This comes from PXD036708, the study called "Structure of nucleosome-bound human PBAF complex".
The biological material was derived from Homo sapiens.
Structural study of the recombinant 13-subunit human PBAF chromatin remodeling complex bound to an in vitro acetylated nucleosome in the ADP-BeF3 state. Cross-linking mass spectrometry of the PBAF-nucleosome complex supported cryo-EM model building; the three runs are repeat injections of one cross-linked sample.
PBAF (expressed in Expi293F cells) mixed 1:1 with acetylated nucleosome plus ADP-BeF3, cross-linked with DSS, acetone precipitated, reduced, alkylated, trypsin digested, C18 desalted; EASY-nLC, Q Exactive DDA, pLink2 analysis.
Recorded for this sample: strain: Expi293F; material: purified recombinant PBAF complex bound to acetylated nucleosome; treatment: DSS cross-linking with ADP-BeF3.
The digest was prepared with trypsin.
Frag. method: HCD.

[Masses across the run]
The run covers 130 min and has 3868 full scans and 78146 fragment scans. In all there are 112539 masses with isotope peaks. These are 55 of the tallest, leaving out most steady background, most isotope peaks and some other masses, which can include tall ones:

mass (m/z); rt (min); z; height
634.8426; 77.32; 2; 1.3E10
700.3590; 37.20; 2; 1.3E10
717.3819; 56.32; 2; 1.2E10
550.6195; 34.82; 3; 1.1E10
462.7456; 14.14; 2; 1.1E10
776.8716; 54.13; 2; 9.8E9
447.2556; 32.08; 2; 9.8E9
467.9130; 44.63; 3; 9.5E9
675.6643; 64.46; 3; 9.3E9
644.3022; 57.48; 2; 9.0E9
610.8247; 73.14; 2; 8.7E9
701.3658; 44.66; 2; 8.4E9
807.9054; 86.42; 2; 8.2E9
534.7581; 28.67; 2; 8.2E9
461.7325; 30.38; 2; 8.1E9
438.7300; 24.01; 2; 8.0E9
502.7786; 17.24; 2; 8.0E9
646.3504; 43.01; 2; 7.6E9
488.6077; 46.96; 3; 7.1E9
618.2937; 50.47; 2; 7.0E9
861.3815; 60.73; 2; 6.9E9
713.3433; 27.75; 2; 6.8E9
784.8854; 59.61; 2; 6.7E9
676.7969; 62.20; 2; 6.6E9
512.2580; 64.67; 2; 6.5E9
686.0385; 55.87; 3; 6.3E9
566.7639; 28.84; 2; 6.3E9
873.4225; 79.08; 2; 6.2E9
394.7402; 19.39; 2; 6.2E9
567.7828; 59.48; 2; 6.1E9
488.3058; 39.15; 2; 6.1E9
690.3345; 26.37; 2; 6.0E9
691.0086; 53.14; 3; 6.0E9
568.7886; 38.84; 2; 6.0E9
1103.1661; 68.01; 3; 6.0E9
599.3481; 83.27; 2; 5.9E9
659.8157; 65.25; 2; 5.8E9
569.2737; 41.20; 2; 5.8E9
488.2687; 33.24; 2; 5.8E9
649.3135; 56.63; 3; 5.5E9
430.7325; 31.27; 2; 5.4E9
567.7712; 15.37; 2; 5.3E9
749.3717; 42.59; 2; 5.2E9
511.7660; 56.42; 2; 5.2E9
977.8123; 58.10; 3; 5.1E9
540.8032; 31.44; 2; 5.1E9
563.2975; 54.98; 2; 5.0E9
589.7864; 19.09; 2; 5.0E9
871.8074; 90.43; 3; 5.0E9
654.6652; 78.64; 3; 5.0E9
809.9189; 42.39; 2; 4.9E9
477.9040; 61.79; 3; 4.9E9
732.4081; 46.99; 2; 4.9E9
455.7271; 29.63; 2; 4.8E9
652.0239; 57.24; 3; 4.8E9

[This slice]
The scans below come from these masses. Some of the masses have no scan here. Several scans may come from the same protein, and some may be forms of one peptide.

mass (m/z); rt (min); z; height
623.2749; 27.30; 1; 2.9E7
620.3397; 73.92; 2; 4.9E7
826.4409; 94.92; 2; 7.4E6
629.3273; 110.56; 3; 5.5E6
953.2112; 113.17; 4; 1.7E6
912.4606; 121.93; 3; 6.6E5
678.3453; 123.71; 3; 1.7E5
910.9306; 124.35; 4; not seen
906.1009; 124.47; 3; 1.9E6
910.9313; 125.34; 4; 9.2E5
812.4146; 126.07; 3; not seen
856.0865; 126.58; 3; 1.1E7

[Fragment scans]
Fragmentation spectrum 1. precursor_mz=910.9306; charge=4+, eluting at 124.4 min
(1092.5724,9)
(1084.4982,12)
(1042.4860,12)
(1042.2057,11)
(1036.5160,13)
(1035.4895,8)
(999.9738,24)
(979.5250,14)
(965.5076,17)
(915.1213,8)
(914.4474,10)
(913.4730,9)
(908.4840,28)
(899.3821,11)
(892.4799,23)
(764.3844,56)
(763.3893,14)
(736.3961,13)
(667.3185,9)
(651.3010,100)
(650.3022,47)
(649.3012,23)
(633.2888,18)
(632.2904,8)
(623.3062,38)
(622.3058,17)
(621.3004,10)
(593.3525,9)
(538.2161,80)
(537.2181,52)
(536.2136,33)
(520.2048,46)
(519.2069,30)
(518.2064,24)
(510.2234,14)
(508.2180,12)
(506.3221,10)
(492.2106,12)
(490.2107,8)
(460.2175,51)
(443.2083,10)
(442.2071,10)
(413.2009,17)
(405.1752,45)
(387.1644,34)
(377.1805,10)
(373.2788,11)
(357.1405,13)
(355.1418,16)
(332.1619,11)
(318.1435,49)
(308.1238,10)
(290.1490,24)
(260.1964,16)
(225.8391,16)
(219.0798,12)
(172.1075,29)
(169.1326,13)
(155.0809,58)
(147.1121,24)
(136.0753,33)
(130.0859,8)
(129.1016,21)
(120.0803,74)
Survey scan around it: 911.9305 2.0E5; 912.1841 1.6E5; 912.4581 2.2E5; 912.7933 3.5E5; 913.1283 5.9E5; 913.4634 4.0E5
Top hit: DPSAFFSFPVTDFIAPGYSMIIKHPM(+15.99)DFSTMK
Posterior probability: 25%
Also possible: DPSAFFSFPVTDFIAPGYSM(+15.99)IIKHPMDFSTMK [20%]; DPSAFFSFPVTDFIAPGYSMIIKHPMDFSTM(+15.99)K [10%]
The fragments leave the site open.
From: Bromodomain-containing protein 7 (BRD7, Q9NPI1), if the peptide is right
Fragment ions (top candidate):
- immonium F, 120.08
- y1-18, 129.10
- y1-17, 130.09
- immonium Y, 136.08
- y1, 147.11
- y11-17(2+), 667.32
- b8, 899.38
- y17(2+), 999.97
- y18(2+), 1035.49

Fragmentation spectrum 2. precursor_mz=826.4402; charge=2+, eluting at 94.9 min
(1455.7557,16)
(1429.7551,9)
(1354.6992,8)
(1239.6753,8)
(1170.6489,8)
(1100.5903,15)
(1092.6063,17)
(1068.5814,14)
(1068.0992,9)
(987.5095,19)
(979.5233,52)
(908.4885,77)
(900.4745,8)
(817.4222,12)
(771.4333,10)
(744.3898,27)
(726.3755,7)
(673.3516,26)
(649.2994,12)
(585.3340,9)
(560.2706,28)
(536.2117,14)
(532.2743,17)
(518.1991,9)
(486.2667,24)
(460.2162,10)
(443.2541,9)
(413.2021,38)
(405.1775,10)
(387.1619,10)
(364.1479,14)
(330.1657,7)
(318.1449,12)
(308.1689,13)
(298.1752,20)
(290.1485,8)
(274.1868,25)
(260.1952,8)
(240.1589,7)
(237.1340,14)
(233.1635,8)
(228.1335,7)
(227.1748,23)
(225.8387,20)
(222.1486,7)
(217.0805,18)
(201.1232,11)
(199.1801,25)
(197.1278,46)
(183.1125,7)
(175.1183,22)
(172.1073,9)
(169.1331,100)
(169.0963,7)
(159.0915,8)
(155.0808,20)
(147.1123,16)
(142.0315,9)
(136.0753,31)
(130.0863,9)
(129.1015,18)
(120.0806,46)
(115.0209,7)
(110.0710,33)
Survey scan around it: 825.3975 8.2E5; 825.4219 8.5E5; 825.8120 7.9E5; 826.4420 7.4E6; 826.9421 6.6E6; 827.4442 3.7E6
Top hit: PVTDFIAPGYSMIIK
Posterior probability: 99%
From: Bromodomain-containing protein 7 (BRD7, Q9NPI1)
Fragment ions:
- immonium F, 120.08
- y1-18, 129.10
- y1-17, 130.09
- immonium Y, 136.08
- y1, 147.11
- PG internal, 155.08
- AP internal, 169.10
- a2, 169.13
- VT-18 internal, 183.11
- b2, 197.13
- II-28 internal, 199.18
- VT internal, 201.12
- TD internal, 217.08
- II internal, 227.17
- y2, 260.20
- b3, 298.18
- PGY internal, 318.14
- TDF internal, 364.15
- PGYS internal, 405.18
- b4, 413.20
- a5, 532.27
- PGYSM internal, 536.21
- b5, 560.27
- PGYSMI internal, 649.30
- b6, 673.35
- b7-18, 726.38
- b7, 744.39
- y8, 908.49
- y9, 979.52
- y10, 1092.61
- y11, 1239.68
- y12, 1354.70
- y13, 1455.76

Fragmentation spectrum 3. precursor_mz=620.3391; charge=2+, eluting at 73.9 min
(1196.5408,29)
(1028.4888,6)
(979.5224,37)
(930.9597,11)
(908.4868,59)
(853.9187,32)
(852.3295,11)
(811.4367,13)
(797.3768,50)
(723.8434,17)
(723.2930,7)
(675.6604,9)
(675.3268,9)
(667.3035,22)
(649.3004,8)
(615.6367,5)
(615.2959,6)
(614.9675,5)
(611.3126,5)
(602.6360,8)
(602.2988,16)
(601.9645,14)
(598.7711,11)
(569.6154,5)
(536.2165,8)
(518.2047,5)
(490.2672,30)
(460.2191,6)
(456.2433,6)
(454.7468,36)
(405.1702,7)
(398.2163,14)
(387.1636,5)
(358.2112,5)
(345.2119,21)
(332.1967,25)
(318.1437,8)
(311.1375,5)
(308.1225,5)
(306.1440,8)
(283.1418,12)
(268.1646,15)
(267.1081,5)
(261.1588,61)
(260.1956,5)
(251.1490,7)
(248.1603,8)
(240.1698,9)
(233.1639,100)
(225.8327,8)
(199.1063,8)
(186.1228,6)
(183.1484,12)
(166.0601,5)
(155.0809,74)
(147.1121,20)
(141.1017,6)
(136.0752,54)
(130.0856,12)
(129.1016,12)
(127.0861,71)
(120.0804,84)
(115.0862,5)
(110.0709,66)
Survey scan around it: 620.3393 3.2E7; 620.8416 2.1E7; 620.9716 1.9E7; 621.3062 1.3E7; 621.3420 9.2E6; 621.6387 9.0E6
Relative to scan 2, the neutral mass is about 412.20 Da lighter. Recurring here: scan 2's y1, y2, y8 and y9. Moved by the same mass: scan 2's b7 to 332.20 (b3 here).
Top hit: FIAPGYSMIIK
Posterior probability: 99%
From: Bromodomain-containing protein 7 (BRD7, Q9NPI1)
Fragment ions:
- immonium F, 120.08
- PG-28 internal, 127.09
- y1-18, 129.10
- y1-17, 130.09
- immonium Y, 136.08
- y1, 147.11
- PG internal, 155.08
- a2, 233.16
- y2, 260.20
- b2, 261.16
- GYS internal, 308.12
- PGY internal, 318.14
- b3, 332.20
- MII internal, 358.21
- y8(2+), 454.75
- y9(2+), 490.27
- PGYSM internal, 536.22
- PGYSMI internal, 649.30
- y7, 811.44
- y8, 908.49
- y9, 979.52

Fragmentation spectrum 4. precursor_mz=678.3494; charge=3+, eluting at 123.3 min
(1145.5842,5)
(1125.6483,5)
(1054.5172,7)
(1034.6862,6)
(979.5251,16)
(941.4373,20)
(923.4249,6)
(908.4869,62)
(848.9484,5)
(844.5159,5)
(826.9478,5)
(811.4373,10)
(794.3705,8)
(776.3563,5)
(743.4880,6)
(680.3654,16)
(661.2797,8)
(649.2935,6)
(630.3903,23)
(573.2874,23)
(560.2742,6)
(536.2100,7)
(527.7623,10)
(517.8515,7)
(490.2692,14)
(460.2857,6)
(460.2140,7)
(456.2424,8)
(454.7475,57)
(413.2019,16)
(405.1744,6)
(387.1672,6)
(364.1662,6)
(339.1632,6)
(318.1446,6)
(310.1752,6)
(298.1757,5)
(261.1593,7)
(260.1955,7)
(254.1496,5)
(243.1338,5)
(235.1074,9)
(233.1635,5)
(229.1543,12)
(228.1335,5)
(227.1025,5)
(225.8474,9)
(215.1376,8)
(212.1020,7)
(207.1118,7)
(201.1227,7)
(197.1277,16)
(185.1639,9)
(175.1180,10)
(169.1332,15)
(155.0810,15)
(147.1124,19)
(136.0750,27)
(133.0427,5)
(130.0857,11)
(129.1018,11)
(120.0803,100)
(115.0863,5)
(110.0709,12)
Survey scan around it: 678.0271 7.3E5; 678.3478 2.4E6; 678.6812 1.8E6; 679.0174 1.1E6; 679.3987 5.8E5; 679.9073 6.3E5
Relative to scan 2, the neutral mass is about 381.16 Da heavier. Shared peaks include scan 2's y1, y2, y8 and y9. Moved by the same mass: that scan's b4 to 794.37 (b7 here), b5 to 941.44 (b8 here), b6 to 1054.52 (b9 here).
Top hit: FSFPVTDFIAPGYSMIIK
Posterior probability: 90%
From: Bromodomain-containing protein 7 (BRD7, Q9NPI1)
Fragment ions:
- immonium F, 120.08
- y1-18, 129.10
- y1-17, 130.09
- immonium Y, 136.08
- y1, 147.11
- PG internal, 155.08
- PV-28 internal, 169.13
- PV internal, 197.13
- VT internal, 201.12
- a2, 207.11
- FI-28 internal, 233.16
- b2, 235.11
- y2, 260.20
- FI internal, 261.16
- PVT internal, 298.18
- PGY internal, 318.14
- b3-18, 364.17
- PGYS internal, 405.17
- PVTD internal, 413.20
- y8(2+), 454.75
- y9(2+), 490.27
- b7-18, 776.36
- b7, 794.37
- y7, 811.44
- y8, 908.49
- b8-18, 923.42
- b8, 941.44
- y9, 979.53
- b9, 1054.52

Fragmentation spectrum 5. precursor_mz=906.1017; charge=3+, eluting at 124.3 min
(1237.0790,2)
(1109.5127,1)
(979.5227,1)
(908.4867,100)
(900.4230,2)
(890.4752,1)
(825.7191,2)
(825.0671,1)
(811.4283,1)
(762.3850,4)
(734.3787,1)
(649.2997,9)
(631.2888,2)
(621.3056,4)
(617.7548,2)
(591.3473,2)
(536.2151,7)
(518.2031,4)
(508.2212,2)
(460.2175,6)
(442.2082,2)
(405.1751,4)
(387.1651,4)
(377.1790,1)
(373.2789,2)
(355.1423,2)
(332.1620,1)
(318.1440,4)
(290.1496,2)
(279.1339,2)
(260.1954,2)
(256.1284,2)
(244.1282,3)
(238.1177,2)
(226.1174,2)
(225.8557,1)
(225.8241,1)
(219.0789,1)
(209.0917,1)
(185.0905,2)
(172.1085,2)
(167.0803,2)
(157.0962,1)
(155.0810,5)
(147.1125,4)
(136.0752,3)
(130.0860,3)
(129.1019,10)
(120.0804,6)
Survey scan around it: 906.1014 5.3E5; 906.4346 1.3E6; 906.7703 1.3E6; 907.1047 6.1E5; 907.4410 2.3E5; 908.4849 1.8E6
Top hit: KDPSAFFSFPVTDFIAPGYSMIIK and a calcium ion in place of two protons (+37.947 Da), position not fixed by the fragments
Posterior probability: 40%
From: Bromodomain-containing protein 7 (BRD7, Q9NPI1), if the peptide is right
Fragment ions:
- immonium F, 120.08
- y1-18, 129.10
- y1-17, 130.09
- immonium Y, 136.08
- y1, 147.11
- PG internal, 155.08
- PS-28 internal, 157.10
- PS-18 internal, 167.08
- PS internal, 185.09
- SM internal, 219.08
- b2-18, 226.12
- PSA-18 internal, 238.12
- b2, 244.13
- PSA internal, 256.13
- y2, 260.20
- PGY internal, 318.14
- SMI internal, 332.16
- y3, 373.28
- PGYS internal, 405.18
- PGYSM internal, 536.22
- y5, 591.35
- PGYSMI internal, 649.30
- y7, 811.43
- y22(3+), 825.07
- y8-18, 890.48
- parent-17(3+), 900.42
- y8, 908.49
- y9, 979.52
- y19(2+), 1109.51
- y22(2+), 1237.08

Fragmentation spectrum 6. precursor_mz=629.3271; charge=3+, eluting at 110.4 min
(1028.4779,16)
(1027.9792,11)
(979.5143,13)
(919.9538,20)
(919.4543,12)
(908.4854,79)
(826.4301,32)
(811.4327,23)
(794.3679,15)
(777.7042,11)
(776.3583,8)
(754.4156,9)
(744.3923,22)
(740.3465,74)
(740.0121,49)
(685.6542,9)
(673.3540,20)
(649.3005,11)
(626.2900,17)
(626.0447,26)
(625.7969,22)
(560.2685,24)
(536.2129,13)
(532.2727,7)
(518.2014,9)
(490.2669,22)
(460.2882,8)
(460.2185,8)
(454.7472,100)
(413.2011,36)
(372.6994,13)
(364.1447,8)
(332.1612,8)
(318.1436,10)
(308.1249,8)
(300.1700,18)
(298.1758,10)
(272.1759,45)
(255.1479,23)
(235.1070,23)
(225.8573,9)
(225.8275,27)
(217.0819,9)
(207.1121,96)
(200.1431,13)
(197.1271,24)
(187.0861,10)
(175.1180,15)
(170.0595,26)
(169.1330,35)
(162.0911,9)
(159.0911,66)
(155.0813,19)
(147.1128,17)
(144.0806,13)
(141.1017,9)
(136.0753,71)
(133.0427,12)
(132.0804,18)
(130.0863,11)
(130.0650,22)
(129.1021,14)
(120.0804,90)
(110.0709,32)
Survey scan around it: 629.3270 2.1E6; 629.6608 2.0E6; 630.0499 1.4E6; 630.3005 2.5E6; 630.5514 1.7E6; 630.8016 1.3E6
Against scan 4, the neutral mass is about 147.07 Da lighter. Shared peaks include that scan's y1, y7, y8, y8(2+), y9 and y9(2+). Shifted by that mass: that scan's b8 to 794.37 (b7 here).
Top hit: SFPVTDFIAPGYSMIIK
Posterior probability: 99%
From: Bromodomain-containing protein 7 (BRD7, Q9NPI1)
Fragment ions:
- immonium F, 120.08
- y1-18, 129.10
- y1-17, 130.09
- immonium Y, 136.08
- y1, 147.11
- PG internal, 155.08
- PV-28 internal, 169.13
- PV internal, 197.13
- a2, 207.11
- TD internal, 217.08
- b2, 235.11
- PVT internal, 298.18
- GYS internal, 308.12
- PGY internal, 318.14
- b3, 332.16
- PVTD internal, 413.20
- y8(2+), 454.75
- y9(2+), 490.27
- b5, 532.27
- PGYSM internal, 536.21
- PVTDF internal, 560.27
- PGYSMI internal, 649.30
- PVTDFI internal, 673.35
- y6, 754.42
- b7-18, 776.36
- b7, 794.37
- y7, 811.43
- y15(2+), 826.43
- y8, 908.49
- y9, 979.51

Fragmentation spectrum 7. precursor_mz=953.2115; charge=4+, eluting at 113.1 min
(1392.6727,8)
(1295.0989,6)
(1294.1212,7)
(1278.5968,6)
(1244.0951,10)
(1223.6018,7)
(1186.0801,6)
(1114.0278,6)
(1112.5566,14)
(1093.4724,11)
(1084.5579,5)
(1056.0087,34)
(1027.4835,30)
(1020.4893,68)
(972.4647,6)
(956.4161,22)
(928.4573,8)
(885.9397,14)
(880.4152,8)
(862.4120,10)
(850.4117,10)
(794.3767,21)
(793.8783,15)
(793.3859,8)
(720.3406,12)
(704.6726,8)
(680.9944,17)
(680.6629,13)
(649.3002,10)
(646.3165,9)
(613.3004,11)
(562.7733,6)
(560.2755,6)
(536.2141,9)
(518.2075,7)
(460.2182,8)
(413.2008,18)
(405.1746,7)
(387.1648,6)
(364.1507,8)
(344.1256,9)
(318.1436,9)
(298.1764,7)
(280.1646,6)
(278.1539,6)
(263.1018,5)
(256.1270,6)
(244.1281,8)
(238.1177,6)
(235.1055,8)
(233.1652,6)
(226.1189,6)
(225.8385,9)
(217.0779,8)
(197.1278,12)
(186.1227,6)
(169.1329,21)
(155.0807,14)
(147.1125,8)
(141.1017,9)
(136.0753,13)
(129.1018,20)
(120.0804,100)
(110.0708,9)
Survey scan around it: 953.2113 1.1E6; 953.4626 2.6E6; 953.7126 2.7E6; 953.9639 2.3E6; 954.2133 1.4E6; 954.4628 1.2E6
Top hit: KDPSAFFSFPVTDFIAPGYSMIIK(+57.02)HPMDFSTMK
Posterior probability: 80%
Also possible: KDPSAFFSFPVTDFIAPGYSMIIKH(+57.02)PMDFSTMK [5%]
The fragments leave the site open.
From: Bromodomain-containing protein 7 (BRD7, Q9NPI1)
Fragment ions (top candidate):
- immonium H, 110.07
- immonium F, 120.08
- y1-18, 129.10
- immonium Y, 136.08
- y1, 147.11
- PG internal, 155.08
- PV-28 internal, 169.13
- PV internal, 197.13
- b2-18, 226.12
- FS internal, 235.11
- PSA-18 internal, 238.12
- b2, 244.13
- PSA internal, 256.13
- DF internal, 263.10
- y2, 278.15
- PVT-18 internal, 280.16
- PVT internal, 298.18
- PGY internal, 318.14
- PMD internal, 344.13
- TDF internal, 364.15
- PGYS internal, 405.17
- PVTD internal, 413.20
- PGYSM internal, 536.21
- b10(2+), 562.77
- y5, 613.30
- b6, 646.32
- PGYSMI internal, 649.30
- y17(3+), 680.66
- y17(3+) isotope, 680.99
- b13(2+), 720.34
- b7, 793.39
- b14(2+), 793.88
- b14(2+) isotope, 794.38
- b15(2+), 850.41
- b8-18, 862.41
- b8, 880.42
- b16(2+), 885.94
- y24(3+), 928.46
- y8, 956.42
- y17(2+), 1020.49
- b9, 1027.48
- y18(2+), 1056.01
- y9, 1093.47
- y19(2+), 1112.56
- y20(2+), 1186.08
- b11, 1223.60
- y10, 1278.60
- y22(2+), 1294.12

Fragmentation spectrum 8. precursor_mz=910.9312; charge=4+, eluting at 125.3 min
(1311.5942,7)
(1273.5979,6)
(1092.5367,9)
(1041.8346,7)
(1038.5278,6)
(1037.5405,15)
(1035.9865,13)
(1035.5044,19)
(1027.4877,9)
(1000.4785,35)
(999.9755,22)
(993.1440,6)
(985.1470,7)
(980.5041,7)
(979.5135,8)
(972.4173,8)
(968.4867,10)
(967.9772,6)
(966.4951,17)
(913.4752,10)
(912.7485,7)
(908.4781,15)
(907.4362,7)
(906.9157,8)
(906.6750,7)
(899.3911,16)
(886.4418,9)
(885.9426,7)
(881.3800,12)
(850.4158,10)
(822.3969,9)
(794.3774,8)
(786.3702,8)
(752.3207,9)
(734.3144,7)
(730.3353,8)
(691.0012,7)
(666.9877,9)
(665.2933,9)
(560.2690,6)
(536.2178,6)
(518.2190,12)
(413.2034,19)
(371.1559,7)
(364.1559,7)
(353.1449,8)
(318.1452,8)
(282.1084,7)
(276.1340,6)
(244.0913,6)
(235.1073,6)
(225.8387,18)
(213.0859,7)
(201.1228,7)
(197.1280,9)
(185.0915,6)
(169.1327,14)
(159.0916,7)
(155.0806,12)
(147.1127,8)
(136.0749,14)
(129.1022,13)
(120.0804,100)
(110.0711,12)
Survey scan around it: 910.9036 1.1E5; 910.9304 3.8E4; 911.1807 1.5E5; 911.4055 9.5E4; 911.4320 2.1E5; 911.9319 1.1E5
Top hit: DPSAFFSFPVTDFIAPGYSMIIKHPM(+15.99)DFSTMK
Posterior probability: 45%
Also possible: DPSAFFSFPVTDFIAPGYSMIIKHPMDFSTM(+15.99)K [40%]
The fragments leave the site open.
From: Bromodomain-containing protein 7 (BRD7, Q9NPI1)
Fragment ions (top candidate):
- immonium H, 110.07
- immonium F, 120.08
- y1-18, 129.10
- immonium Y, 136.07
- y1, 147.11
- PG internal, 155.08
- PV-28 internal, 169.13
- a2, 185.09
- PV internal, 197.13
- VT internal, 201.12
- b2, 213.09
- FS internal, 235.11
- b3-18, 282.11
- PGY internal, 318.15
- b4-18, 353.14
- b4, 371.16
- PVTD internal, 413.20
- b5, 518.22
- PGYSM internal, 536.22
- PVTDF internal, 560.27
- b6, 665.29
- y17(3+), 666.99
- b7-18, 734.31
- b7, 752.32
- b8-18, 881.38
- b8, 899.39
- parent-17(4+), 906.68
- y17-64(2+), 967.98
- y17-64(2+) isotope, 968.49
- y8, 972.42
- y17(2+), 999.98
- y17(2+) isotope, 1000.48
- y18(2+), 1035.50
- y27(3+), 1041.83
- y22(2+), 1273.60
- b12, 1311.59

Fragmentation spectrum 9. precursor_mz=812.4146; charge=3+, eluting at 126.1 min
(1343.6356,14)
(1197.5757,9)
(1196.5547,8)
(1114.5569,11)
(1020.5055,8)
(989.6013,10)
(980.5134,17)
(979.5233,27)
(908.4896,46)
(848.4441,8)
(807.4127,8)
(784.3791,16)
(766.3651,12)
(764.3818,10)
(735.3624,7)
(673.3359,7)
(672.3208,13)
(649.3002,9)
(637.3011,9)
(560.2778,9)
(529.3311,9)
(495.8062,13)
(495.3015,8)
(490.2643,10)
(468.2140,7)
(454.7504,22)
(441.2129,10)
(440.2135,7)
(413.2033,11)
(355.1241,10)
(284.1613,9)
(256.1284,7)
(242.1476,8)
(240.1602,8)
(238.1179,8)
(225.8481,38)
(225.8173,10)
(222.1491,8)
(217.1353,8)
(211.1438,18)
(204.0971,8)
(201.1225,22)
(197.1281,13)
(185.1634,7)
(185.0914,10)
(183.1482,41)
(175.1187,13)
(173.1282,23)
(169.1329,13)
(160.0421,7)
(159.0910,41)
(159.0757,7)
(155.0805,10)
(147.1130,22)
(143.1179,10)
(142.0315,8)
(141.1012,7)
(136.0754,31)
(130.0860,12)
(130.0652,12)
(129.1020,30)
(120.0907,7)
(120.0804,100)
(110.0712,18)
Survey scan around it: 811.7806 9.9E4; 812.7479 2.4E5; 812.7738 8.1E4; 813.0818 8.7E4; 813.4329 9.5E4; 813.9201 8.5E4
Compared with scan 4, this peptide measures about 402.20 Da heavier. The peaks in common include scan 4's y1, y8, y8(2+), y9 and y9(2+). Shifted by that mass: that scan's b2 to 637.30 (b6 here), b7 to 1196.55 (b11 here), b8 to 1343.64 (b12 here).
Top hit: PSAFFSFPVTDFIAPGYSMIIK
Posterior probability: 90%
From: Bromodomain-containing protein 7 (BRD7, Q9NPI1)
Fragment ions:
- immonium F, 120.08
- y1-18, 129.10
- y1-17, 130.09
- immonium Y, 136.08
- y1, 147.11
- b2, 185.09
- b3-18, 238.12
- b3, 256.13
- PVTD internal, 413.20
- y8(2+), 454.75
- y9(2+), 490.26
- b6, 637.30
- PGYSMI internal, 649.30
- b7-18, 766.37
- b7, 784.38
- y8, 908.49
- y9, 979.52
- b11, 1196.55
- b12, 1343.64

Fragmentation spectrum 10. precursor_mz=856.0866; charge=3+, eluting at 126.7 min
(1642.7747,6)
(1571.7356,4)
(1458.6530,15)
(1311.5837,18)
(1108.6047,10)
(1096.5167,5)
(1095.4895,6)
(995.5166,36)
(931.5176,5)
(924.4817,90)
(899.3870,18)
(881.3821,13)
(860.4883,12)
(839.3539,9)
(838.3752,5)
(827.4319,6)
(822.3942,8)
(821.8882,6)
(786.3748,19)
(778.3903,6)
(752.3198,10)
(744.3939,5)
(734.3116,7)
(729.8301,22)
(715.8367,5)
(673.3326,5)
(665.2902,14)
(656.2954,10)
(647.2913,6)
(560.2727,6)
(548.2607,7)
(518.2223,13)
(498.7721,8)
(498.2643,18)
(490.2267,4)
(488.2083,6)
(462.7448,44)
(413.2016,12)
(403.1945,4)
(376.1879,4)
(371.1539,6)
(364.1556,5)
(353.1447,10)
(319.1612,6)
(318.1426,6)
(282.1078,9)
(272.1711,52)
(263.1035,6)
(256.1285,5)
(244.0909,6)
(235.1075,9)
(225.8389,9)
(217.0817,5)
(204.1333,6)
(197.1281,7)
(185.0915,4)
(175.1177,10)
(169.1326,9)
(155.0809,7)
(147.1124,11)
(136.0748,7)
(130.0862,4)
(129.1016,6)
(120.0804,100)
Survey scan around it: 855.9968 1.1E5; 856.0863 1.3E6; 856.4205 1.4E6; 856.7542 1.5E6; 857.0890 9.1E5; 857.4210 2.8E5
Top hit: DPSAFFSFPVTDFIAPGYSM(+15.99)IIK
Posterior probability: 90%
Also possible: PDSAFFSFPVTDFIAPGYSM(+15.99)IIK [5%]
These differ by one swap of neighbours.
From: Bromodomain-containing protein 7 (BRD7, Q9NPI1)
Fragment ions (top candidate):
- immonium F, 120.08
- y1-18, 129.10
- y1-17, 130.09
- immonium Y, 136.07
- y1, 147.11
- PG internal, 155.08
- PV-28 internal, 169.13
- a2, 185.09
- PV internal, 197.13
- TD internal, 217.08
- FS internal, 235.11
- PSA internal, 256.13
- DF internal, 263.10
- b3-18, 282.11
- PGY internal, 318.14
- b4-18, 353.14
- b4, 371.15
- DFI internal, 376.19
- PSAF internal, 403.19
- PVTD internal, 413.20
- y8(2+), 462.74
- a5, 490.23
- y9(2+), 498.26
- b5, 518.22
- PVTDF internal, 560.27
- b6, 665.29
- b7-18, 734.31
- b7, 752.32
- y7, 827.43
- y8-64, 860.49
- b8-18, 881.38
- b8, 899.39
- y8, 924.48
- y9-64, 931.52
- y9, 995.52
- y10, 1108.60
- b12, 1311.58
- b13, 1458.65
- b14, 1571.74
- b15, 1642.77

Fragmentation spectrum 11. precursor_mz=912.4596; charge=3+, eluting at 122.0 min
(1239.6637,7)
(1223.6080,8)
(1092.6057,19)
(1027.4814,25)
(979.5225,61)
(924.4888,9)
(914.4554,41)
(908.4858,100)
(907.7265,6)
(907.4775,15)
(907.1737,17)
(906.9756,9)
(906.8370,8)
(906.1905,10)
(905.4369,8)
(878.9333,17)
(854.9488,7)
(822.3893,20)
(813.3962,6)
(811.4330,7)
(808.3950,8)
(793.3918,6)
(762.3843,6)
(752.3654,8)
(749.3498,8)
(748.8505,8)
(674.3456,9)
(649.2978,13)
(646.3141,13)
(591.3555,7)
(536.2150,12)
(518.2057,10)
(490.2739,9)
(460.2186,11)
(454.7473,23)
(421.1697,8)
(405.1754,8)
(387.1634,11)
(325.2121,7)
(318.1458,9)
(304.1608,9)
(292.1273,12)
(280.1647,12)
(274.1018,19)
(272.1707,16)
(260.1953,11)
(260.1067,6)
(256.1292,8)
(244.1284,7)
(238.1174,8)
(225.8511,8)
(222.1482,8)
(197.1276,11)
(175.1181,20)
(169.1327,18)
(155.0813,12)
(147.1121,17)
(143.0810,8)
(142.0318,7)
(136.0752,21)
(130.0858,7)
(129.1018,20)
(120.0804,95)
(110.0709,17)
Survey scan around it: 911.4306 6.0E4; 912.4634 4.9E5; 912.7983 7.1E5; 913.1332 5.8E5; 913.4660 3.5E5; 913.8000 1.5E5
Compared with scan 9, the neutral mass is about 300.14 Da heavier. The peaks in common include scan 9's y1, y8, y8(2+), y9 and y9(2+).
Top hit: KDPSAFFSFPVTD(+57.02)FIAPGYSMIIK
Posterior probability: 75%
From: Bromodomain-containing protein 7 (BRD7, Q9NPI1), if the peptide is right
Fragment ions:
- immonium F, 120.08
- y1-18, 129.10
- y1-17, 130.09
- immonium Y, 136.08
- y1, 147.11
- PG internal, 155.08
- PV-28 internal, 169.13
- PV internal, 197.13
- PSA-18 internal, 238.12
- b2, 244.13
- PSA internal, 256.13
- y2, 260.20
- TD(+57.02) internal, 274.10
- PGY internal, 318.15
- PGYS internal, 405.18
- TD(+57.02)F internal, 421.17
- y8(2+), 454.75
- y9(2+), 490.27
- PGYSM internal, 536.22
- y5, 591.36
- b6, 646.31
- PGYSMI internal, 649.30
- b13(2+), 748.85
- b13(2+) isotope, 749.35
- b7, 793.39
- y7, 811.43
- b14(2+), 822.39
- y15(2+), 854.95
- b15(2+), 878.93
- b16-18(2+), 905.44
- y8, 908.49
- b16(2+), 914.46
- y9, 979.52
- b9, 1027.48
- y10, 1092.61
- b11, 1223.61
- y11, 1239.66

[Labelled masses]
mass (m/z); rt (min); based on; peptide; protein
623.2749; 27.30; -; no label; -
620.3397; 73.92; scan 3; FIAPGYSMIIK; BRD7
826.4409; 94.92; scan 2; PVTDFIAPGYSMIIK; BRD7
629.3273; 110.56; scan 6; SFPVTDFIAPGYSMIIK; BRD7
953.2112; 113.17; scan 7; KDPSAFFSFPVTDFIAPGYSMIIK(+57.02)HPMDFSTMK (site uncertain); BRD7
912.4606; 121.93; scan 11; KDPSAFFSFPVTD(+57.02)FIAPGYSMIIK (uncertain); BRD7, if the peptide is right
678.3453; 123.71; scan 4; FSFPVTDFIAPGYSMIIK; BRD7
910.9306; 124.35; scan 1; DPSAFFSFPVTDFIAPGYSMIIKHPM(+15.99)DFSTMK (only a guess); BRD7, if the peptide is right
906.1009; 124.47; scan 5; KDPSAFFSFPVTDFIAPGYSMIIK, carrying a calcium ion in place of two protons (+37.947 Da) at an undetermined site (only a guess); BRD7, if the peptide is right
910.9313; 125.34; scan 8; DPSAFFSFPVTDFIAPGYSMIIKHPM(+15.99)DFSTMK (site uncertain); BRD7
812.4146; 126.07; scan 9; PSAFFSFPVTDFIAPGYSMIIK; BRD7
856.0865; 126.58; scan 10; DPSAFFSFPVTDFIAPGYSM(+15.99)IIK; BRD7

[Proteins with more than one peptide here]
- Scans 2, 3, 4, 6, 7, 8, 9 and 10: 8 peptides of Bromodomain-containing protein 7 (BRD7, Q9NPI1). These scans cover residues 150-182 of its 651 residues. Scans 1, 5 and 11 may belong here too.